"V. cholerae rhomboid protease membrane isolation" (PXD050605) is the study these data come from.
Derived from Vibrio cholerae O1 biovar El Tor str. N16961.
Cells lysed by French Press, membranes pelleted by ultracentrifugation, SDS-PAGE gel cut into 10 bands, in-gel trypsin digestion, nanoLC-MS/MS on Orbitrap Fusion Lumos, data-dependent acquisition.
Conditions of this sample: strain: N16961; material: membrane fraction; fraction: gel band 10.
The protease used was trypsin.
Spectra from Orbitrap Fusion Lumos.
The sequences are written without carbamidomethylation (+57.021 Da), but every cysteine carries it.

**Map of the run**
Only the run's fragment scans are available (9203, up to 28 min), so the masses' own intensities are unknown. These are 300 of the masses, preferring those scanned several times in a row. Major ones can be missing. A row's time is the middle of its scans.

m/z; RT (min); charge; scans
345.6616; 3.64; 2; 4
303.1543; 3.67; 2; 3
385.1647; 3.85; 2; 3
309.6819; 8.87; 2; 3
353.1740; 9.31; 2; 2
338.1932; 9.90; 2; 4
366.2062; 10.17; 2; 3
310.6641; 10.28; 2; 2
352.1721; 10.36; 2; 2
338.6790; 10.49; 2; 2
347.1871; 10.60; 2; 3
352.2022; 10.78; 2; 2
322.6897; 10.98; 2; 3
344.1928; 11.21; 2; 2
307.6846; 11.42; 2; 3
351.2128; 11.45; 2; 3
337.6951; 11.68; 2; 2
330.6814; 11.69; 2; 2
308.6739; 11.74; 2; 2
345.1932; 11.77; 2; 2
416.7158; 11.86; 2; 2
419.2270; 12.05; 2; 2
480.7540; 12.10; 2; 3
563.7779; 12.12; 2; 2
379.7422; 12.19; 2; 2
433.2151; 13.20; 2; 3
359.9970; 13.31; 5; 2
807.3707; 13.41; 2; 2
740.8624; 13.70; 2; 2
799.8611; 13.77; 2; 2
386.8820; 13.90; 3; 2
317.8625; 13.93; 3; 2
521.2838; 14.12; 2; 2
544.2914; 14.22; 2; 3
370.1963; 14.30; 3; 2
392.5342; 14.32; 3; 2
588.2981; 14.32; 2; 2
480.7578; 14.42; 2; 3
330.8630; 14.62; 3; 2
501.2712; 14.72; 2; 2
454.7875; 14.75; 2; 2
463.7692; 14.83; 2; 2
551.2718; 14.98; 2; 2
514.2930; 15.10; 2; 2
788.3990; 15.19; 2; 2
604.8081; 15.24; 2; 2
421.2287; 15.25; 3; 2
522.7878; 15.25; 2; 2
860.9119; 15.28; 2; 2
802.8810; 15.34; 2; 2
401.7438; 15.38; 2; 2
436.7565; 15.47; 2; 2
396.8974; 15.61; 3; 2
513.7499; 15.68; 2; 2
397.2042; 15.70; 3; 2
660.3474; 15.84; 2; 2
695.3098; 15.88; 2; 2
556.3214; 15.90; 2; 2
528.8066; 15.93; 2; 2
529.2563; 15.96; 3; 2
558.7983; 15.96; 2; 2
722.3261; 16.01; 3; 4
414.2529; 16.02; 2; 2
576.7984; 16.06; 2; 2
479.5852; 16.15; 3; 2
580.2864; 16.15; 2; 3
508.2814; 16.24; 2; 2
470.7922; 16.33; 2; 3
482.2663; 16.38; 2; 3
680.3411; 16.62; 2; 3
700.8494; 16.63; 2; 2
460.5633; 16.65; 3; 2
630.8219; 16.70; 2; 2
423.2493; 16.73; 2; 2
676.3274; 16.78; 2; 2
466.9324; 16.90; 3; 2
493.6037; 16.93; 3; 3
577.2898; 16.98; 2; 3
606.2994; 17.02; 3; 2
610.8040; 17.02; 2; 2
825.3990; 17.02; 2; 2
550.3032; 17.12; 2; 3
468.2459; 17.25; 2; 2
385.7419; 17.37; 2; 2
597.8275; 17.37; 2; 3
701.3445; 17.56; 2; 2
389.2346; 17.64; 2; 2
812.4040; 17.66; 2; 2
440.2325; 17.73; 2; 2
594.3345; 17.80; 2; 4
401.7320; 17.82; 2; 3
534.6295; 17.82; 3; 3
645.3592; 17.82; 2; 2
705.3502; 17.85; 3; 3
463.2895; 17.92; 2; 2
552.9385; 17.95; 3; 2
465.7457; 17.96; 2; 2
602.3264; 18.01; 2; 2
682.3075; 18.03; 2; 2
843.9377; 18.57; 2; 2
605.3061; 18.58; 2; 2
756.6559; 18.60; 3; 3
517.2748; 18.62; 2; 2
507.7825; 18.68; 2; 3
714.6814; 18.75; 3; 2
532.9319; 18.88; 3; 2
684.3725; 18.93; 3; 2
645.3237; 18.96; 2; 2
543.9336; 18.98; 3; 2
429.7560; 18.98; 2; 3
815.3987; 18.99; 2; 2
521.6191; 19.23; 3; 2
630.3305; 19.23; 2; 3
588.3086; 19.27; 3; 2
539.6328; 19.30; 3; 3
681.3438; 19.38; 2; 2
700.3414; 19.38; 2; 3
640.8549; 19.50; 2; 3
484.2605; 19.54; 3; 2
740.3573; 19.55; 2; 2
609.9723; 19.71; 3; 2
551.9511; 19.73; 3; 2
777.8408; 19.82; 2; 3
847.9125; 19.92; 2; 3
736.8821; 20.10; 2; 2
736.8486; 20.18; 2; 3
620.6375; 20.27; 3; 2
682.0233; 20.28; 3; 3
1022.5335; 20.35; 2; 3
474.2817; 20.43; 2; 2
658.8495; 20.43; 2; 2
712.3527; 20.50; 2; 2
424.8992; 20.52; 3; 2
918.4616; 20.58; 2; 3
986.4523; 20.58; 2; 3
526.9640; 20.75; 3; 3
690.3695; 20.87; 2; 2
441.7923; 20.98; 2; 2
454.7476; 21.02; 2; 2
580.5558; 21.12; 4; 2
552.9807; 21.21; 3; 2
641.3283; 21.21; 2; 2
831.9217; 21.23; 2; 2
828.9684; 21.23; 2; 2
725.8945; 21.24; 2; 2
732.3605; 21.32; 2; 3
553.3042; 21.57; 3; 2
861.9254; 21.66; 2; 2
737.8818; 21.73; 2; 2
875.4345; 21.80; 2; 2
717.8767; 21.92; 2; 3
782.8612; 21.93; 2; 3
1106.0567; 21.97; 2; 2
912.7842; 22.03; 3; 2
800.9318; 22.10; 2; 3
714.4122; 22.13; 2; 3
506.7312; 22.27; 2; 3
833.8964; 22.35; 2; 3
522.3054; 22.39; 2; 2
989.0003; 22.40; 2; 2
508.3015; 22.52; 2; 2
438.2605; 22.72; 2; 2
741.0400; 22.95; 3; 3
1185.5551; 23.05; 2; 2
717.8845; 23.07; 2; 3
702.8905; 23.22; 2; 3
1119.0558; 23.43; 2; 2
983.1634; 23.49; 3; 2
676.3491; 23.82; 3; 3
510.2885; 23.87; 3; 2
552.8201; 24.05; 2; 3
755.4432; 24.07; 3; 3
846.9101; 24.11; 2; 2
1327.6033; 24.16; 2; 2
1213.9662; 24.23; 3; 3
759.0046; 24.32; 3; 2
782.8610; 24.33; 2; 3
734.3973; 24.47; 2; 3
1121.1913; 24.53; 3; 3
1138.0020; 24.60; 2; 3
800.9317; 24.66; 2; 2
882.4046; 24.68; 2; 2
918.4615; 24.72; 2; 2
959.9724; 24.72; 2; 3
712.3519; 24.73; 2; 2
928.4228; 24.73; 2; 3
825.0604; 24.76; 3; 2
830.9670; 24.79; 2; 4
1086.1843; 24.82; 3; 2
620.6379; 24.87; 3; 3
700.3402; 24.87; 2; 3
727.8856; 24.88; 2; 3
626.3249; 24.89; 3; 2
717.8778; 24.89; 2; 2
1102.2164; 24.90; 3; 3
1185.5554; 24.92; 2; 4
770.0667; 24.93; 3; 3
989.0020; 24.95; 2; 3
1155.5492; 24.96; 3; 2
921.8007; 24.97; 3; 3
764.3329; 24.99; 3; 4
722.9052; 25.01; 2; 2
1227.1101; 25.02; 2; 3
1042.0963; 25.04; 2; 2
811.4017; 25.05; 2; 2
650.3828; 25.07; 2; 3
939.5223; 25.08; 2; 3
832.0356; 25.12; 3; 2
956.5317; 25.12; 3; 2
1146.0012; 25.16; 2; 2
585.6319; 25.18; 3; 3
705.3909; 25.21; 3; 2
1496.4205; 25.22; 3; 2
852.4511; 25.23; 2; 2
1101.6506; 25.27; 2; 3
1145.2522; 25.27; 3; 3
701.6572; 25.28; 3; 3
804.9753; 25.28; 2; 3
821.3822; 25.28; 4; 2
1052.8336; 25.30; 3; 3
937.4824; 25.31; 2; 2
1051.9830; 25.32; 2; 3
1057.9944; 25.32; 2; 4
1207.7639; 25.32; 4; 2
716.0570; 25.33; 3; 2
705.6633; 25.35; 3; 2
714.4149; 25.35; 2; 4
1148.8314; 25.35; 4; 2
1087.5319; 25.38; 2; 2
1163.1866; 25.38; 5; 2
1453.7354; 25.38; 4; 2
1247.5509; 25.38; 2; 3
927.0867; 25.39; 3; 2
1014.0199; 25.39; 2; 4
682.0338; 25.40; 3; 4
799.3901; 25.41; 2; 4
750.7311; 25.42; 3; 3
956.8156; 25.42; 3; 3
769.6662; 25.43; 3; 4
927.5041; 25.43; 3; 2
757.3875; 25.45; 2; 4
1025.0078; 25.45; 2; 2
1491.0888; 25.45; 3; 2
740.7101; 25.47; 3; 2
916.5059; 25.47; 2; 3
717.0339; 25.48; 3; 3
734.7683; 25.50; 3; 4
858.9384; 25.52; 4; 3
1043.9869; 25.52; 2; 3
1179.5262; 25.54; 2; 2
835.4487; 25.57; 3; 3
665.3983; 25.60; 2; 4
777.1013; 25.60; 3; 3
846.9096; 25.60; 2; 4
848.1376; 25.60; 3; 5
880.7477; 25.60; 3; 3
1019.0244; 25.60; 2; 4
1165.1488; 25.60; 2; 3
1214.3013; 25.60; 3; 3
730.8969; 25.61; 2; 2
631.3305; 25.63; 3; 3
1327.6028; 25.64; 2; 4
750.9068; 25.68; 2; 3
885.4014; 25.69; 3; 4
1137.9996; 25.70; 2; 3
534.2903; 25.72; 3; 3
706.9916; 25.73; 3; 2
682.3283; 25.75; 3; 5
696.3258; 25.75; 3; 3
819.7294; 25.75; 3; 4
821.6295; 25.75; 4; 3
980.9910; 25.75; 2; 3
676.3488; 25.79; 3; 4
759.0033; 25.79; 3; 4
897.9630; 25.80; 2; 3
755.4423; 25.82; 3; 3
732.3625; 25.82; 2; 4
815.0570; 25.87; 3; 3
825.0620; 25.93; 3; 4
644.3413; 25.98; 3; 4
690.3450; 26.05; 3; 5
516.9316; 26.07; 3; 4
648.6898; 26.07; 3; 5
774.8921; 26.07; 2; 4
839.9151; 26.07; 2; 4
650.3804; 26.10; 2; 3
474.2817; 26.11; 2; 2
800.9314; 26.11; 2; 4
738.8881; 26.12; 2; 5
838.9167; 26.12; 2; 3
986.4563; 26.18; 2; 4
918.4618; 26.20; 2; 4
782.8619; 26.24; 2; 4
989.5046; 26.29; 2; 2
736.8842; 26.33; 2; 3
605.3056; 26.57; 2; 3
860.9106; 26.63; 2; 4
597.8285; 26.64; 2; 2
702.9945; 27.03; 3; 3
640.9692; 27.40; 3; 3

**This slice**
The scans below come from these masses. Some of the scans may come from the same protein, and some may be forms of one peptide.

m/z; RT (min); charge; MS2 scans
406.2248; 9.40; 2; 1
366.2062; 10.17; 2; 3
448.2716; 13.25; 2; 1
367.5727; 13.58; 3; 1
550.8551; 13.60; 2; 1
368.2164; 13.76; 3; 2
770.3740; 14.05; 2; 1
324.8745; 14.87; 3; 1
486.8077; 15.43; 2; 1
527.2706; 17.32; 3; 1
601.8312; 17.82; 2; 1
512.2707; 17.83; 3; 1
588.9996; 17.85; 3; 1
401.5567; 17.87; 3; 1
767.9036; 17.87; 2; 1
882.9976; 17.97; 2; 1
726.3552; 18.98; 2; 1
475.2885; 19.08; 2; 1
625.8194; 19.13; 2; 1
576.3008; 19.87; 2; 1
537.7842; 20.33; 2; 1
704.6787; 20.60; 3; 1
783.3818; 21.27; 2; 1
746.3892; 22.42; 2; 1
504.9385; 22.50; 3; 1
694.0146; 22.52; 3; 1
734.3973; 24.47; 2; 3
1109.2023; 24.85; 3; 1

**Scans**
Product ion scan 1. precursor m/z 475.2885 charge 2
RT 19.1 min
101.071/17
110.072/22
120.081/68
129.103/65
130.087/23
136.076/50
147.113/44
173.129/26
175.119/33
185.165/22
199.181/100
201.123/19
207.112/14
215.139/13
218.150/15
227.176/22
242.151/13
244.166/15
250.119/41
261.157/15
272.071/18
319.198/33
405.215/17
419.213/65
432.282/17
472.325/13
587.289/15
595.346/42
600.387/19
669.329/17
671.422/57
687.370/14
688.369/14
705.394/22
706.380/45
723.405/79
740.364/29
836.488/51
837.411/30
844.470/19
Putative IDs:
1. ILQYLTAK, secure, 99%
Peak identities: 101.07: immonium Q | 129.10: y1-18 | 130.09: y1-17 | 136.08: immonium Y | 147.11: y1 | 199.18: a2 | 201.12: y2-17 | 215.14: internal LT | 218.15: y2 | 227.18: b2 | 242.15: internal LQ | 319.20: y3 | 405.22: internal LQY | 432.28: y4 | 595.35: y5 | 705.39: y6-18 | 706.38: y6-17 | 723.41: y6 | 836.49: y7

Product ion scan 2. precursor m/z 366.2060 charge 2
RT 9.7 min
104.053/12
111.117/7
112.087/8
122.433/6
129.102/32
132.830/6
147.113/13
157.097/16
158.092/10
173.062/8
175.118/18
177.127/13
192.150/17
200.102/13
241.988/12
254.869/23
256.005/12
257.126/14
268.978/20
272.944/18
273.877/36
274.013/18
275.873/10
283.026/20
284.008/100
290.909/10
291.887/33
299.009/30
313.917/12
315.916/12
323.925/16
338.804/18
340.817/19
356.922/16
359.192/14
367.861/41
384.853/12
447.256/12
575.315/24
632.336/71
Putative IDs:
1. VGGAAQTK, favoured, 70%
Peak identities: 129.10: a2 | 147.11: y1 | 157.10: b2 | 200.10: internal GAA | 257.13: internal GGAA | 359.19: y3-17 | 447.26: y4 | 575.32: y6 | 632.34: y7

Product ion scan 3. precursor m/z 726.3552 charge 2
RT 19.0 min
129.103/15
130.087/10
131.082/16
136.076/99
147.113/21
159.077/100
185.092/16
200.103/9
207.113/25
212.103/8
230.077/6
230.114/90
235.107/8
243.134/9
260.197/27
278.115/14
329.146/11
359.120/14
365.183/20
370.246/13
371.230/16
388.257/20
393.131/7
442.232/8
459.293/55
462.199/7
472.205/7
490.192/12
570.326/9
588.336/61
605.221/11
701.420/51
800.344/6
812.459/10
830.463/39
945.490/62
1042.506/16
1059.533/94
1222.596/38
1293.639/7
Putative IDs:
1. TGAYNDEIEAQLK, secure, 99%
Peak identities: 129.10: y1-18 | 130.09: y1-17 | 131.08: a2 | 136.08: immonium Y | 147.11: y1 | 159.08: b2 | 200.10: internal AQ | 207.11: internal AY-28 | 212.10: b3-18 | 230.08: internal ND | 230.11: b3 | 235.11: internal AY | 243.13: internal EI | 260.20: y2 | 278.12: internal YN | 329.15: internal EAQ | 359.12: internal NDE | 370.25: y3-18 | 371.23: y3-17 | 388.26: y3 | 442.23: internal IEAQ | 459.29: y4 | 472.21: internal NDEI | 490.19: b5-17 | 570.33: y5-18 | 588.34: y5 | 605.22: b6-17 | 701.42: y6 | 812.46: y7-18 | 830.46: y7 | 945.49: y8 | 1042.51: y9-17 | 1059.53: y9 | 1222.60: y10 | 1293.64: y11

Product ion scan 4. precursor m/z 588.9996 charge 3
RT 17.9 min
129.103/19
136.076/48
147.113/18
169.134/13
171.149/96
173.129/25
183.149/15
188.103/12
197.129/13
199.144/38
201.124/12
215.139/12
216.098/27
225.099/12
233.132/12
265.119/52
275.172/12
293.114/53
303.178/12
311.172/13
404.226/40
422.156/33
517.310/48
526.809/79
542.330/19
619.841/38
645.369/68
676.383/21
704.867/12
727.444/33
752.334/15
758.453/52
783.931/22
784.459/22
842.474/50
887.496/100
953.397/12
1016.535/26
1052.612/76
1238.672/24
Putative IDs:
1. VVNTLGEPIDGKGPIGAK, secure, 99%
Peak identities: 129.10: y1-18 | 147.11: y1 | 171.15: a2 | 188.10: internal NT-28 | 197.13: internal TL-18 | 199.14: b2 | 201.12: y2-17 | 215.14: internal TL | 216.10: internal NT | 275.17: y3 | 526.81: y11^2+ | 542.33: y6 | 619.84: y13^2+ | 676.38: y14^2+ | 727.44: y8 | 783.93: y16^2+ | 842.47: y9 | 1052.61: y11 | 1238.67: y13

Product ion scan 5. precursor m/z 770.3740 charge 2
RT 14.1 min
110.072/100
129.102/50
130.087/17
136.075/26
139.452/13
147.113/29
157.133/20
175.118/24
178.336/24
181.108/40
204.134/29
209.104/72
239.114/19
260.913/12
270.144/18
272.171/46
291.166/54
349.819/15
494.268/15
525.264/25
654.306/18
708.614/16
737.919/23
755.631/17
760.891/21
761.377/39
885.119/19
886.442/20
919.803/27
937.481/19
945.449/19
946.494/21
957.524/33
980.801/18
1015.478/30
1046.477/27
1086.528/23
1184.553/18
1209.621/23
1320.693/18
Putative IDs:
1. VGVTHTQYEAYSGK, secure, 99%
Peak identities: 110.07: immonium H | 129.10: a2 | 130.09: y1-17 | 136.08: immonium Y | 147.11: y1 | 204.13: y2 | 239.11: internal TH | 291.17: y3 | 494.27: b5 | 525.26: y5 | 654.31: y6 | 761.38: prec-18^2+ | 886.44: b8 | 945.45: y8 | 1015.48: b9 | 1046.48: y9 | 1086.53: b10

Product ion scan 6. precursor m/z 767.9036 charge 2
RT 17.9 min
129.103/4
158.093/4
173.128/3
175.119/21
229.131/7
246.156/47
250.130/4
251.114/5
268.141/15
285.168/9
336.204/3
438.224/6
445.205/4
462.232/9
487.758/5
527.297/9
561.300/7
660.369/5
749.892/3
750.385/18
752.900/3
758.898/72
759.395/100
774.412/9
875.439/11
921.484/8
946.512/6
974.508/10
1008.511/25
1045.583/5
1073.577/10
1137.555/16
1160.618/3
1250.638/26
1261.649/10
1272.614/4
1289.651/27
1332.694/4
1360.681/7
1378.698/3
Putative IDs:
1. QRIESFNVVSEAR, secure, 99%
Peak identities: 158.09: y1-17 | 175.12: y1 | 229.13: y2-17 | 246.16: y2 | 268.14: b2-17 | 285.17: b2 | 438.22: b7^2+ | 445.21: y4-17 | 462.23: y4 | 487.76: b8^2+ | 527.30: b4 | 561.30: y5 | 660.37: y6 | 758.90: prec-18^2+ | 759.40: prec-17^2+ | 774.41: y7 | 875.44: b7 | 921.48: y8 | 946.51: a8 | 974.51: b8 | 1008.51: y9 | 1045.58: a9 | 1073.58: b9 | 1137.56: y10 | 1160.62: b10 | 1250.64: y11 | 1261.65: a11 | 1272.61: b11-17 | 1289.65: b11 | 1332.69: a12 | 1360.68: b12

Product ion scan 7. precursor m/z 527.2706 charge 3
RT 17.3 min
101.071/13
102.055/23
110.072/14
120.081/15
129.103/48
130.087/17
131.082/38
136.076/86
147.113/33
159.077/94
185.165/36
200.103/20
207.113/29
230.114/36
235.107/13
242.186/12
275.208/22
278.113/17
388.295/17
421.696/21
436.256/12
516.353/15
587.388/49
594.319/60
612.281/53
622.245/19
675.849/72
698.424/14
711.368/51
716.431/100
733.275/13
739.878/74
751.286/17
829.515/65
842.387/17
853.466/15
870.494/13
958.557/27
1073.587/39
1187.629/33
Compared with scan 3, this peptide measures about 128.09 Da heavier. The peaks in common include scan 3's b2, b3 and y1. Moved by the same mass: that scan's y2 to 388.30 (y3 here), y3 to 516.35 (y4 here), y4 to 587.39 (y5 here), y5 to 716.43 (y6 here), y6 to 829.52 (y7 here).
Putative IDs:
1. TGAYNDEIEAQLKK, secure, 99%
Peak identities: 101.07: immonium Q | 102.06: immonium E | 129.10: y1-18 | 130.09: y1-17 | 131.08: a2 | 136.08: immonium Y | 147.11: y1 | 159.08: b2 | 200.10: internal AQ | 207.11: internal AY-28 | 230.11: b3 | 235.11: internal AY | 242.19: internal LK | 275.21: y2 | 278.11: internal YN | 388.30: y3 | 516.35: y4 | 587.39: y5 | 594.32: y10^2+ | 622.25: b6 | 675.85: y11^2+ | 698.42: y6-18 | 711.37: y12^2+ | 716.43: y6 | 733.28: b7-18 | 739.88: y13^2+ | 751.29: b7 | 829.52: y7 | 958.56: y8 | 1073.59: y9 | 1187.63: y10

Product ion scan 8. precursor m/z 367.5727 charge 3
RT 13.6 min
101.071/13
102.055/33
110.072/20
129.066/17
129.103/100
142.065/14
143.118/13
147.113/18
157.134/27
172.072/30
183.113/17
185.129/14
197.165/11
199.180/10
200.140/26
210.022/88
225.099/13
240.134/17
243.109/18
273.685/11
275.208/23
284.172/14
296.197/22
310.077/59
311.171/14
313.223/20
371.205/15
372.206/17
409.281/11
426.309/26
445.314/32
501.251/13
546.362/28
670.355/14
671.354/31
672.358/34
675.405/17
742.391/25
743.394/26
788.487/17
Putative IDs:
1. KALLETGLKK, secure, 99%
Peak identities: 102.06: immonium E | 129.10: y1-18 | 147.11: y1 | 183.11: b2-17 | 200.14: b2 | 273.69: y5^2+ | 275.21: y2 | 296.20: b3-17 | 313.22: b3 | 409.28: b4-17 | 426.31: b4 | 445.31: y4 | 546.36: y5 | 675.41: y6 | 788.49: y7

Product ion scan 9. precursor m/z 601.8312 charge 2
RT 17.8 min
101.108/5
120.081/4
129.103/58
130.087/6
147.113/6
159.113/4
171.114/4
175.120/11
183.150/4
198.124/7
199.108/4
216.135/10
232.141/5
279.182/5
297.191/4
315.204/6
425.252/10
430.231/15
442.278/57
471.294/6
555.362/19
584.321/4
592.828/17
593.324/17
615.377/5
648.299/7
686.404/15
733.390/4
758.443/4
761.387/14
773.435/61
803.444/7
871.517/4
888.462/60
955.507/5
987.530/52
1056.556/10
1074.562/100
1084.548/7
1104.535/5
Putative IDs:
1. KSVDSMIPIGR, secure, 99%
Peak identities: 101.11: a1 | 171.11: internal IG | 175.12: y1 | 198.12: b2-18 | 199.11: b2-17 | 216.14: b2 | 232.14: y2 | 297.19: b3-18 | 315.20: b3 | 425.25: y4-17 | 430.23: b4 | 442.28: y4 | 555.36: y5 | 592.83: prec-18^2+ | 593.32: prec-17^2+ | 648.30: b6 | 686.40: y6 | 733.39: a7 | 761.39: b7 | 773.44: y7 | 888.46: y8 | 987.53: y9 | 1056.56: y10-18 | 1074.56: y10

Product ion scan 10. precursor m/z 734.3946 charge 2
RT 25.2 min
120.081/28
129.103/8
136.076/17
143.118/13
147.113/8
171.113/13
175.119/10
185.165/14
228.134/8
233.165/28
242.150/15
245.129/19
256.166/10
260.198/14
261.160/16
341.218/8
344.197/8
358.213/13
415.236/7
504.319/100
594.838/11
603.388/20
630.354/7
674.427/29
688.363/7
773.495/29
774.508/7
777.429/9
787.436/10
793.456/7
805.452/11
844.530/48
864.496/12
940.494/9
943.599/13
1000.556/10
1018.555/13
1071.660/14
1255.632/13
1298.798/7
Putative IDs:
1. VLDFEAALLSYAR, probable, 90%
Peak identities: 120.08: immonium F | 136.08: immonium Y | 175.12: y1 | 185.17: a2 | 793.46: y7 | 864.50: y8 | 1255.63: y11
Probably mixed in: FLTATTAVVGGLGAVAVAVPFIK, charge 3, m/z 734.77; its peaks: 147.11: y1 | 260.20: y2 | 261.16: b2 | 504.32: y4 | 603.39: y5 | 674.43: y6 | 773.50: y7 | 844.53: y8 | 943.60: y9 | 1018.56: b11 | 1071.66: y11

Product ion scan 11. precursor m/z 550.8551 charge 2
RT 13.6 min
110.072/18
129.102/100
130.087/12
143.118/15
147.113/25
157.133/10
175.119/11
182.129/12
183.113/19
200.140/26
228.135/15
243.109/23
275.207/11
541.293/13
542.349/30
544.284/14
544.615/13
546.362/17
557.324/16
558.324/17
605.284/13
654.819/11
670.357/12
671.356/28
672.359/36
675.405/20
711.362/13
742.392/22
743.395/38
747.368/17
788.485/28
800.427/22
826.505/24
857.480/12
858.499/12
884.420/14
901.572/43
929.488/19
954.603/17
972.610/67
Same neutral mass as scan 8, in a different charge state and at about the same time. Shared peaks include scan 8's b2, y1, y2, y5, y6 and y7.
Putative IDs:
1. KALLETGLKK, secure, 99%
Peak identities: 129.10: y1-18 | 130.09: y1-17 | 147.11: y1 | 182.13: b2-18 | 183.11: b2-17 | 200.14: b2 | 275.21: y2 | 546.36: y5 | 675.41: y6 | 788.49: y7 | 826.51: b8 | 901.57: y8 | 954.60: b9 | 972.61: y9

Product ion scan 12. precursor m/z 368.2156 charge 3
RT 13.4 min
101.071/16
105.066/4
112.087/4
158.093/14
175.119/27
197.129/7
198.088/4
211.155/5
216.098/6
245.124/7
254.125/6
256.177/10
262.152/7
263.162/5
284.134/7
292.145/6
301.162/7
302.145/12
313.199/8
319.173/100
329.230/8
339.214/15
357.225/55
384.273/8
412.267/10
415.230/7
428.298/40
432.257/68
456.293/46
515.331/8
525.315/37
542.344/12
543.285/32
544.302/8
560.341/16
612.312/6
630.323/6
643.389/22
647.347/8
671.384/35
Putative IDs:
1. RVTVSQLGSR, secure, 99%
Peak identities: 101.07: immonium Q | 112.09: immonium R-17 | 158.09: y1-17 | 175.12: y1 | 198.09: internal SQ-18 | 216.10: internal SQ | 245.12: y2-17 | 256.18: b2 | 262.15: y2 | 263.16: b5-18^2+ | 301.16: y3-18 | 302.15: y3-17 | 319.17: y3 | 329.23: a3 | 339.21: b3-18 | 357.23: b3 | 415.23: y4-17 | 428.30: a4 | 432.26: y4 | 456.29: b4 | 525.32: b5-18 | 543.29: y5-17 | 630.32: y6-17 | 643.39: a6 | 647.35: y6 | 671.38: b6

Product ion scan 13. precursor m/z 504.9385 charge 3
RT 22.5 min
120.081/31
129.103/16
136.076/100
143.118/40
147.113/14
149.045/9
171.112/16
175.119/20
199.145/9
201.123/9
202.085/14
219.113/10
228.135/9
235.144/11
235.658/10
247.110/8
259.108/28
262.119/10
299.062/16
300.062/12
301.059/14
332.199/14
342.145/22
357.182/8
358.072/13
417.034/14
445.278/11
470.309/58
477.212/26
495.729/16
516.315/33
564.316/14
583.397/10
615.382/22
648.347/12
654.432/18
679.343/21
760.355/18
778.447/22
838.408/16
Putative IDs:
1. NSGIYSIYVAIGQK, secure, 99%
Peak identities: 129.10: y1-18 | 136.08: immonium Y | 147.11: y1 | 202.09: b2 | 259.11: b3 | 332.20: y3 | 445.28: y4 | 516.32: y5 | 615.38: y6 | 778.45: y7

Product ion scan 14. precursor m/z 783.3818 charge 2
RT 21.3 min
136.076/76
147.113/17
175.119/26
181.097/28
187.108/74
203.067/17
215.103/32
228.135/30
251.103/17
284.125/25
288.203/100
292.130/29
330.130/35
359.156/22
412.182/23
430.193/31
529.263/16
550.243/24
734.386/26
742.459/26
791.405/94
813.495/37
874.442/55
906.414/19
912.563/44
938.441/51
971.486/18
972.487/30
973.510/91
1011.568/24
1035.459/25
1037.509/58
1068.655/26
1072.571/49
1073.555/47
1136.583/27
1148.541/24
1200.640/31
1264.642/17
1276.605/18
Putative IDs:
1. DSVGAVVM(ox)GPYADLR, secure, 99%
Peak identities: 136.08: immonium Y | 175.12: y1 | 187.11: internal SV | 203.07: b2 | 228.14: internal VGA | 284.13: b3-18 | 288.20: y2 | 359.16: b4 | 412.18: b5-18 | 430.19: b5 | 529.26: b6 | 734.39: y6 | 791.41: y7 | 874.44: y8-64 | 938.44: y8 | 973.51: y9-64 | 1037.51: y9 | 1136.58: y10 | 1200.64: y12-64 | 1264.64: y12

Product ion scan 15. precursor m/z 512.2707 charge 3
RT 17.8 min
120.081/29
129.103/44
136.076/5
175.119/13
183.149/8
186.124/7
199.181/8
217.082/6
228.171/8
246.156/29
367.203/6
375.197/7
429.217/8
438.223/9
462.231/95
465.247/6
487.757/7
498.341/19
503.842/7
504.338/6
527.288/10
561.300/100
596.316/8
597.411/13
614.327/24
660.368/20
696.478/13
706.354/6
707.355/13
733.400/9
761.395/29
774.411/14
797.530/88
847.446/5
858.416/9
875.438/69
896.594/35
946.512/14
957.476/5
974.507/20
Same neutral mass as scan 6, at another charge and at about the same time. Recurring here: scan 6's b8, b8^2+, y1, y2, y4, y5, y6 and y7.
Putative IDs:
1. QRIESFNVVSEAR, secure, 99%
Peak identities: 120.08: immonium F | 175.12: y1 | 217.08: internal ES | 246.16: y2 | 375.20: y3 | 429.22: b7-18^2+ | 438.22: b7^2+ | 462.23: y4 | 487.76: b8^2+ | 561.30: y5 | 596.32: b5-18 | 614.33: b5 | 660.37: y6 | 733.40: a6 | 761.40: b6 | 774.41: y7 | 847.45: a7 | 858.42: b7-17 | 875.44: b7 | 946.51: a8 | 957.48: b8-17 | 974.51: b8
Probably mixed in: KVTVVPILR, charge 2, m/z 512.85; its peaks: 228.17: b2 | 498.34: y4 | 597.41: y5 | 696.48: y6 | 797.53: y7 | 896.59: y8

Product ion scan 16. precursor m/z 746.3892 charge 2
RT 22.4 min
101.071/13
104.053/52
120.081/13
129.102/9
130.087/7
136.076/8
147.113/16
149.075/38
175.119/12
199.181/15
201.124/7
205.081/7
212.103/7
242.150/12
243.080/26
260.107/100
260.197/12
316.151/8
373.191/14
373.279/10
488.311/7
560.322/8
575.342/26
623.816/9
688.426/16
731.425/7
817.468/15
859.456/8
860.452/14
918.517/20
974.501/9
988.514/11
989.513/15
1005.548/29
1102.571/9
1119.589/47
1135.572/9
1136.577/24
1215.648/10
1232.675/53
Putative IDs:
1. MQLNSTEISDLIK, secure, 99%
Peak identities: 101.07: immonium Q | 104.05: immonium M | 129.10: y1-18 | 130.09: y1-17 | 147.11: y1 | 201.12: internal IS | 242.15: internal QL | 243.08: b2-17 | 260.11: b2 | 260.20: y2 | 316.15: internal ISD | 373.19: b3 | 373.28: y3 | 488.31: y4 | 575.34: y5 | 688.43: y6 | 817.47: y7 | 918.52: y8 | 988.51: y9-17 | 1005.55: y9 | 1102.57: y10-17 | 1119.59: y10 | 1215.65: y11-17 | 1232.68: y11

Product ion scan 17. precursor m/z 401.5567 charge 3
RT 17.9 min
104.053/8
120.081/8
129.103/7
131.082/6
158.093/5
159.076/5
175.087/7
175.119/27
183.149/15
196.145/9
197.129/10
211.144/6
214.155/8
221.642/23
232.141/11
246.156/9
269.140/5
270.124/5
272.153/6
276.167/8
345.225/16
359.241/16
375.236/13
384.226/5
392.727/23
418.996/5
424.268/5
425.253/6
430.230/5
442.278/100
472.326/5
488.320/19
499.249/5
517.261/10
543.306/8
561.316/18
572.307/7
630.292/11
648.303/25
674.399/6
Same neutral mass as scan 9, at another charge and at about the same time. Shared peaks include scan 9's b4, b6, y1, y2 and y4.
Putative IDs:
1. KSVDSMIPIGR, secure, 99%
Peak identities: 104.05: immonium M | 158.09: y1-17 | 175.12: y1 | 183.15: internal IP-28 | 211.14: internal IP | 221.64: y4^2+ | 232.14: y2 | 345.23: y3 | 424.27: y4-18 | 425.25: y4-17 | 430.23: b4 | 442.28: y4 | 499.25: b5-18 | 517.26: b5 | 630.29: b6-18 | 648.30: b6

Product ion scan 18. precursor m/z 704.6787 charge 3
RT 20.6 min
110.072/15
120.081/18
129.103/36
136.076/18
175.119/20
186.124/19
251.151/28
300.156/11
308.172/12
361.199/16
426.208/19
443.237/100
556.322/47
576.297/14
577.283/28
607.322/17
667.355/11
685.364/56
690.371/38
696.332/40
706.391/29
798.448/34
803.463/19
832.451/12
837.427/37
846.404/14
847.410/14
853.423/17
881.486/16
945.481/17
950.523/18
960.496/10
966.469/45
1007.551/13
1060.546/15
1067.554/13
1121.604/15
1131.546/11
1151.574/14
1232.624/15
Putative IDs:
1. IHGLADVM(ox)QGEM(ox)IELPGNR, secure, 99%
Peak identities: 110.07: immonium H | 175.12: y1 | 251.15: b2 | 300.16: internal LAD | 308.17: b3 | 426.21: y4-17 | 443.24: y4 | 556.32: y5 | 607.32: b6 | 667.36: y6-18 | 685.36: y6 | 706.39: b7 | 798.45: y7 | 853.42: b8 | 881.49: y8-64 | 945.48: y8 | 1067.55: y10-64 | 1131.55: y10

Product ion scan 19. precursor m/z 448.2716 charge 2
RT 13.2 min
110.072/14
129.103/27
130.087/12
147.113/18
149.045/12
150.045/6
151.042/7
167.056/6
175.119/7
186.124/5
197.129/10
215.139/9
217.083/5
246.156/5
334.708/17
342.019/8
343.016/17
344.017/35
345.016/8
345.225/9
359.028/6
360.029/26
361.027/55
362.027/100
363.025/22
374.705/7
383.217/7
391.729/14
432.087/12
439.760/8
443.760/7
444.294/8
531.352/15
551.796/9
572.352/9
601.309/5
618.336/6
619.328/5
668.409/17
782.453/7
Putative IDs:
1. INHGITLK, secure, 99%
Peak identities: 110.07: immonium H | 129.10: y1-18 | 130.09: y1-17 | 147.11: y1 | 334.71: y6^2+ | 383.22: y7-17^2+ | 391.73: y7^2+ | 439.76: prec-17^2+ | 531.35: y5 | 618.34: b6-18 | 668.41: y6 | 782.45: y7

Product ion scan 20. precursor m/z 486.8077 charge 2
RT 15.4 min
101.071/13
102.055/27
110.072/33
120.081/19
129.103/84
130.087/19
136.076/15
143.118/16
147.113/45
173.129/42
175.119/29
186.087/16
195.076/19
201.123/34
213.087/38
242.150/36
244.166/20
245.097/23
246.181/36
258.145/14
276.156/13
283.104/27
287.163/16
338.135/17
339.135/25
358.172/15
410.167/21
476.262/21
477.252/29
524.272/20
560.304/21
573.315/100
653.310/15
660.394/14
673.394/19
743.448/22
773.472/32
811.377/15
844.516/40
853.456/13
Against scan 11, this peptide measures about 128.09 Da lighter. Shared peaks include that scan's y1. Moved by the same mass: that scan's y7 to 660.39 (y6 here), y8 to 773.47 (y7 here), y9 to 844.52 (y8 here).
Putative IDs:
1. KALLETGLK, secure, 99%
Peak identities: 102.06: immonium E | 129.10: y1-18 | 130.09: y1-17 | 147.11: y1 | 201.12: y4-17^2+ | 660.39: y6 | 773.47: y7 | 844.52: y8

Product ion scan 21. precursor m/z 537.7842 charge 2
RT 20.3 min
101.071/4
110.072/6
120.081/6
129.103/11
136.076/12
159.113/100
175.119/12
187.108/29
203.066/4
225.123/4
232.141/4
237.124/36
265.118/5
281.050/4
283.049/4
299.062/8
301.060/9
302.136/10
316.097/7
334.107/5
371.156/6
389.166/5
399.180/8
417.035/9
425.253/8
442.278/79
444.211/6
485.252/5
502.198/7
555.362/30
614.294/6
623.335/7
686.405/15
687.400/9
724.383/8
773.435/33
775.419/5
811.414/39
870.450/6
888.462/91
Compared with scan 9, the neutral mass is about 128.09 Da lighter. Shared peaks include that scan's y1, y2, y4, y5, y6, y7 and y8. Moved by the same mass: that scan's b3 to 187.11 (b2 here), b4 to 302.14 (b3 here).
Putative IDs:
1. SVDSMIPIGR, secure, 99%
Peak identities: 159.11: a2 | 175.12: y1 | 187.11: b2 | 203.07: internal DS | 232.14: y2 | 302.14: b3 | 316.10: internal DSM-18 | 334.11: internal DSM | 371.16: b4-18 | 389.17: b4 | 425.25: y4-17 | 442.28: y4 | 502.20: b5-18 | 555.36: y5 | 686.41: y6 | 773.44: y7 | 870.45: y8-18 | 888.46: y8

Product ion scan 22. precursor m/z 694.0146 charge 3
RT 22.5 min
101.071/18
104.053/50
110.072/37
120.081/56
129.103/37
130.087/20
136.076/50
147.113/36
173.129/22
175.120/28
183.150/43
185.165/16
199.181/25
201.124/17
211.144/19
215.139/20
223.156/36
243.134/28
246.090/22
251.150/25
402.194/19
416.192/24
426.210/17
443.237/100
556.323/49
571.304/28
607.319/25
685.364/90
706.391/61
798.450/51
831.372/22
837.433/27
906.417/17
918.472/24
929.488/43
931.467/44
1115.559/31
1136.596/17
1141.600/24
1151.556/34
Relative to scan 18, this peptide measures about 31.99 Da lighter. The peaks in common include scan 18's b2, b6, b7, y1, y4, y5, y6 and y7.
Putative IDs:
1. IHGLADVMQGEMIELPGNR, secure, 99%
Peak identities: 101.07: immonium Q | 104.05: immonium M | 110.07: immonium H | 175.12: y1 | 183.15: internal LP-28 | 211.14: internal LP | 215.14: internal IE-28 | 223.16: a2 | 243.13: internal IE | 251.15: b2 | 426.21: y4-17 | 443.24: y4 | 556.32: y5 | 607.32: b6 | 685.36: y6 | 706.39: b7 | 798.45: y7 | 837.43: b8 | 929.49: y8 | 1115.56: y10 | 1151.56: b11

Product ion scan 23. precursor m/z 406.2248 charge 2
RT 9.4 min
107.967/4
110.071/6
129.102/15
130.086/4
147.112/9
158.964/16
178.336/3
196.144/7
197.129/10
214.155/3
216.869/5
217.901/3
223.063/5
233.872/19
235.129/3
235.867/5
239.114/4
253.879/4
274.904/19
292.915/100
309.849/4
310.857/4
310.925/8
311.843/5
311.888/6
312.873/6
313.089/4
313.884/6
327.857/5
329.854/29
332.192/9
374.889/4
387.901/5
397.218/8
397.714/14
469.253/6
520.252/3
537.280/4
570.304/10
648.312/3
Putative IDs:
1. QLTHGQK, secure, 99%
Peak identities: 110.07: immonium H | 129.10: y1-18 | 130.09: y1-17 | 147.11: y1 | 214.16: a2 | 235.13: y4^2+ | 332.19: y3 | 397.22: prec-18^2+ | 397.71: prec-17^2+ | 469.25: y4 | 520.25: b5-17 | 537.28: b5 | 570.30: y5 | 648.31: b6-17

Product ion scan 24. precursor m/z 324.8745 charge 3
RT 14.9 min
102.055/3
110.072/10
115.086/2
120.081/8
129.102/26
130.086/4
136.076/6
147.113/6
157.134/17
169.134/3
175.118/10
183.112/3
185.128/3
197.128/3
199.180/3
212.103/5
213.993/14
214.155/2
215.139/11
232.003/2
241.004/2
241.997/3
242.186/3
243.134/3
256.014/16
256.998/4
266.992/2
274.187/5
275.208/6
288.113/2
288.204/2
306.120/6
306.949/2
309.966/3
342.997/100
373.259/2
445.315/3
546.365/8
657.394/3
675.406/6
Compared with scan 11, the neutral mass is about 128.09 Da lighter. Shared peaks include scan 11's y1, y2, y5 and y6.
Putative IDs:
1. ALLETGLKK, secure, 99%
Peak identities: 102.06: immonium E | 129.10: y1-18 | 130.09: y1-17 | 147.11: y1 | 157.13: a2 | 185.13: b2 | 275.21: y2 | 445.32: y4 | 546.37: y5 | 657.39: y6-18 | 675.41: y6

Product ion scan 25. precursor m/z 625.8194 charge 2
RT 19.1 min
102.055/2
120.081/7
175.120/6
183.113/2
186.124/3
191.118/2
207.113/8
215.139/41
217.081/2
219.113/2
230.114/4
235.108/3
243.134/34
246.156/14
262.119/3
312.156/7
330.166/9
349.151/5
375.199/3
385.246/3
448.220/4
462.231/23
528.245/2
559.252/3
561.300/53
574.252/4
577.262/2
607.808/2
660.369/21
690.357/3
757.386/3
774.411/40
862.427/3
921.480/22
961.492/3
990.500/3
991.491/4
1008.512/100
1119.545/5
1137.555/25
Compared with scan 15, the neutral mass is about 284.17 Da lighter. Shared peaks include that scan's y1, y2, y3, y4, y5, y6 and y7. Moved by the same mass: scan 15's b5 to 330.17 (b3 here).
Putative IDs:
1. IESFNVVSEAR, secure, 99%
Peak identities: 102.06: immonium E | 120.08: immonium F | 175.12: y1 | 207.11: internal SF-28 | 215.14: a2 | 217.08: internal ES | 235.11: internal SF | 243.13: b2 | 246.16: y2 | 262.12: internal FN | 312.16: b3-18 | 330.17: b3 | 349.15: internal SFN | 375.20: y3 | 448.22: internal SFNV | 462.23: y4 | 561.30: y5 | 574.25: b5-17 | 660.37: y6 | 757.39: y7-17 | 774.41: y7 | 921.48: y8 | 990.50: y9-18 | 991.49: y9-17 | 1008.51: y9 | 1119.55: y10-18 | 1137.56: y10

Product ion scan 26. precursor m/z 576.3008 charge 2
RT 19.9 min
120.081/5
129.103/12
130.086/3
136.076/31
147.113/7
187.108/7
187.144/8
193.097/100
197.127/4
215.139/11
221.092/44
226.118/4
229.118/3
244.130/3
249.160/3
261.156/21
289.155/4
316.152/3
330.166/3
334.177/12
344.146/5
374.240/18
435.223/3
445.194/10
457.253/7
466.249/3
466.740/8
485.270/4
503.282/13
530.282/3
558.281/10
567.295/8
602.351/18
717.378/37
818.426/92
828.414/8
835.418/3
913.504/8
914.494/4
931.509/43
Putative IDs:
1. GYLTDVELNK, secure, 99%
Peak identities: 129.10: y1-18 | 130.09: y1-17 | 136.08: immonium Y | 147.11: y1 | 187.14: internal LT-28 | 193.10: a2 | 197.13: internal LT-18 | 215.14: internal LT | 221.09: b2 | 229.12: internal VE | 244.13: y2-17 | 261.16: y2 | 316.15: internal TDV | 330.17: internal LTD | 334.18: b3 | 344.15: internal DVE | 374.24: y3 | 435.22: b4 | 445.19: internal TDVE | 457.25: y8-18^2+ | 485.27: y4-18 | 503.28: y4 | 567.30: prec-18^2+ | 602.35: y5 | 717.38: y6 | 818.43: y7 | 913.50: y8-18 | 931.51: y8

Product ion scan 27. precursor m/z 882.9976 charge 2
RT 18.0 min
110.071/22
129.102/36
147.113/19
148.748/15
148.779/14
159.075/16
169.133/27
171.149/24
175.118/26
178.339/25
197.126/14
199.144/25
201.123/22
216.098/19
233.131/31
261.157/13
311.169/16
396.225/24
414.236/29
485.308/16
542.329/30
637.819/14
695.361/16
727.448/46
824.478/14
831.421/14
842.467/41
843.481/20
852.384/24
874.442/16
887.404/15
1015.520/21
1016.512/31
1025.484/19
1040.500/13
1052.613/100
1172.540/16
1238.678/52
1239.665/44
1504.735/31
The same neutral mass as scan 4, in a different charge state and at about the same time. Recurring here: scan 4's b2, y1, y6, y8, y9, y11 and y13.
Putative IDs:
1. VVNTLGEPIDGKGPIGAK, secure, 99%
Peak identities: 129.10: y1-18 | 147.11: y1 | 171.15: a2 | 199.14: b2 | 201.12: y2-17 | 216.10: internal NT | 396.23: b4-18 | 414.24: b4 | 485.31: y5 | 542.33: y6 | 727.45: y8 | 842.47: y9 | 1052.61: y11 | 1238.68: y13

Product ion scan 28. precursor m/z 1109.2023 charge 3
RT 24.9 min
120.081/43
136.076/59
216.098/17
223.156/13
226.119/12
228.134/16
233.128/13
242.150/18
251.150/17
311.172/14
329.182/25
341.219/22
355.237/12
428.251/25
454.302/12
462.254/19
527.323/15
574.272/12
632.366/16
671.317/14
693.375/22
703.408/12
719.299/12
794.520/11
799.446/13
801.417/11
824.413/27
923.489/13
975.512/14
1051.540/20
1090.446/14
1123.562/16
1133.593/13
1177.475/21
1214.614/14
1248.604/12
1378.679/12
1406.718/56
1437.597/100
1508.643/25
Putative IDs:
1. NTIVVVASASESAALQYLAPYSGCAMGEYFR, probable, 90%
Peak identities: 120.08: immonium F | 136.08: immonium Y | 216.10: b2 | 242.15: internal LQ | 311.17: b3-18 | 329.18: b3 | 428.25: b4 | 527.32: b5 | 671.32: y5 | 719.30: y12^2+ | 1090.45: y9 | 1177.48: y10 | 1437.60: y12 | 1508.64: y13

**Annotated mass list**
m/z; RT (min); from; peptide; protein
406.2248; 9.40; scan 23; QLTHGQK; atpA
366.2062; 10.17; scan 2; VGGAAQTK (uncertain); atpA, if the peptide is right
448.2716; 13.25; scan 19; INHGITLK; Uncharacterized protein (Q9KS18)
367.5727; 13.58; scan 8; KALLETGLKK; Accessory colonization factor AcfA (H9L4S5)
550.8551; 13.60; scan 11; KALLETGLKK; Accessory colonization factor AcfA (H9L4S5)
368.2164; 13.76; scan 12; RVTVSQLGSR; Uncharacterized protein (Q9KS18)
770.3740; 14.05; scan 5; VGVTHTQYEAYSGK; Accessory colonization factor AcfA (H9L4S5)
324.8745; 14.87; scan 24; ALLETGLKK; Accessory colonization factor AcfA (H9L4S5)
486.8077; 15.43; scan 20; KALLETGLK; Accessory colonization factor AcfA (H9L4S5)
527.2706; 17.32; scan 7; TGAYNDEIEAQLKK; atpA
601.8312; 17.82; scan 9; KSVDSMIPIGR; atpA
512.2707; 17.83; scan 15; QRIESFNVVSEAR; atpA
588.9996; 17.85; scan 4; VVNTLGEPIDGKGPIGAK; atpA
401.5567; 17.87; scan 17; KSVDSMIPIGR; atpA
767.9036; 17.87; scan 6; QRIESFNVVSEAR; atpA
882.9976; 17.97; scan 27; VVNTLGEPIDGKGPIGAK; atpA
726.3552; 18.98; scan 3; TGAYNDEIEAQLK; atpA
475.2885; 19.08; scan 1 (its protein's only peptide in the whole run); ILQYLTAK; maiA (rests on one peptide)
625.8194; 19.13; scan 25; IESFNVVSEAR; atpA
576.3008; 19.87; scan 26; GYLTDVELNK; atpA
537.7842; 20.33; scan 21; SVDSMIPIGR; atpA
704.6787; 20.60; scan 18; IHGLADVM(ox)QGEM(ox)IELPGNR; atpA
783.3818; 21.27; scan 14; DSVGAVVM(ox)GPYADLR; atpA
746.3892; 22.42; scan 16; MQLNSTEISDLIK; atpA
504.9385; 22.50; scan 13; NSGIYSIYVAIGQK; atpA
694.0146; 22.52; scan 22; IHGLADVMQGEMIELPGNR; atpA
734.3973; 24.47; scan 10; VLDFEAALLSYAR; atpA
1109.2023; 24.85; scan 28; NTIVVVASASESAALQYLAPYSGCAMGEYFR; atpA

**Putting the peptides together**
- Scans 3, 4, 6, 7, 9, 10, 13, 14, 15, 16, 17, 18, 21, 22, 23, 25, 26, 27 and 28: 15 peptides of ATP synthase subunit alpha (atpA, Q9KNH3). These scans cover residues 1-26, 41-59, 69-83, 107-124, 151-161, 188-201, 220-250, 420-426, 454-476 and 489-502 of its 513 residues. Scan 2 may belong here too.
- Scans 5, 8, 11, 20 and 24: 4 peptides of Accessory colonization factor AcfA (VC_0844, H9L4S5). These scans cover residues 131-144 and 160-169 of its 215 residues.
- Scans 12 and 19: 2 peptides of Uncharacterized protein (VC_1443, Q9KS18). These scans cover residues 62-71 and 114-121 of its 126 residues.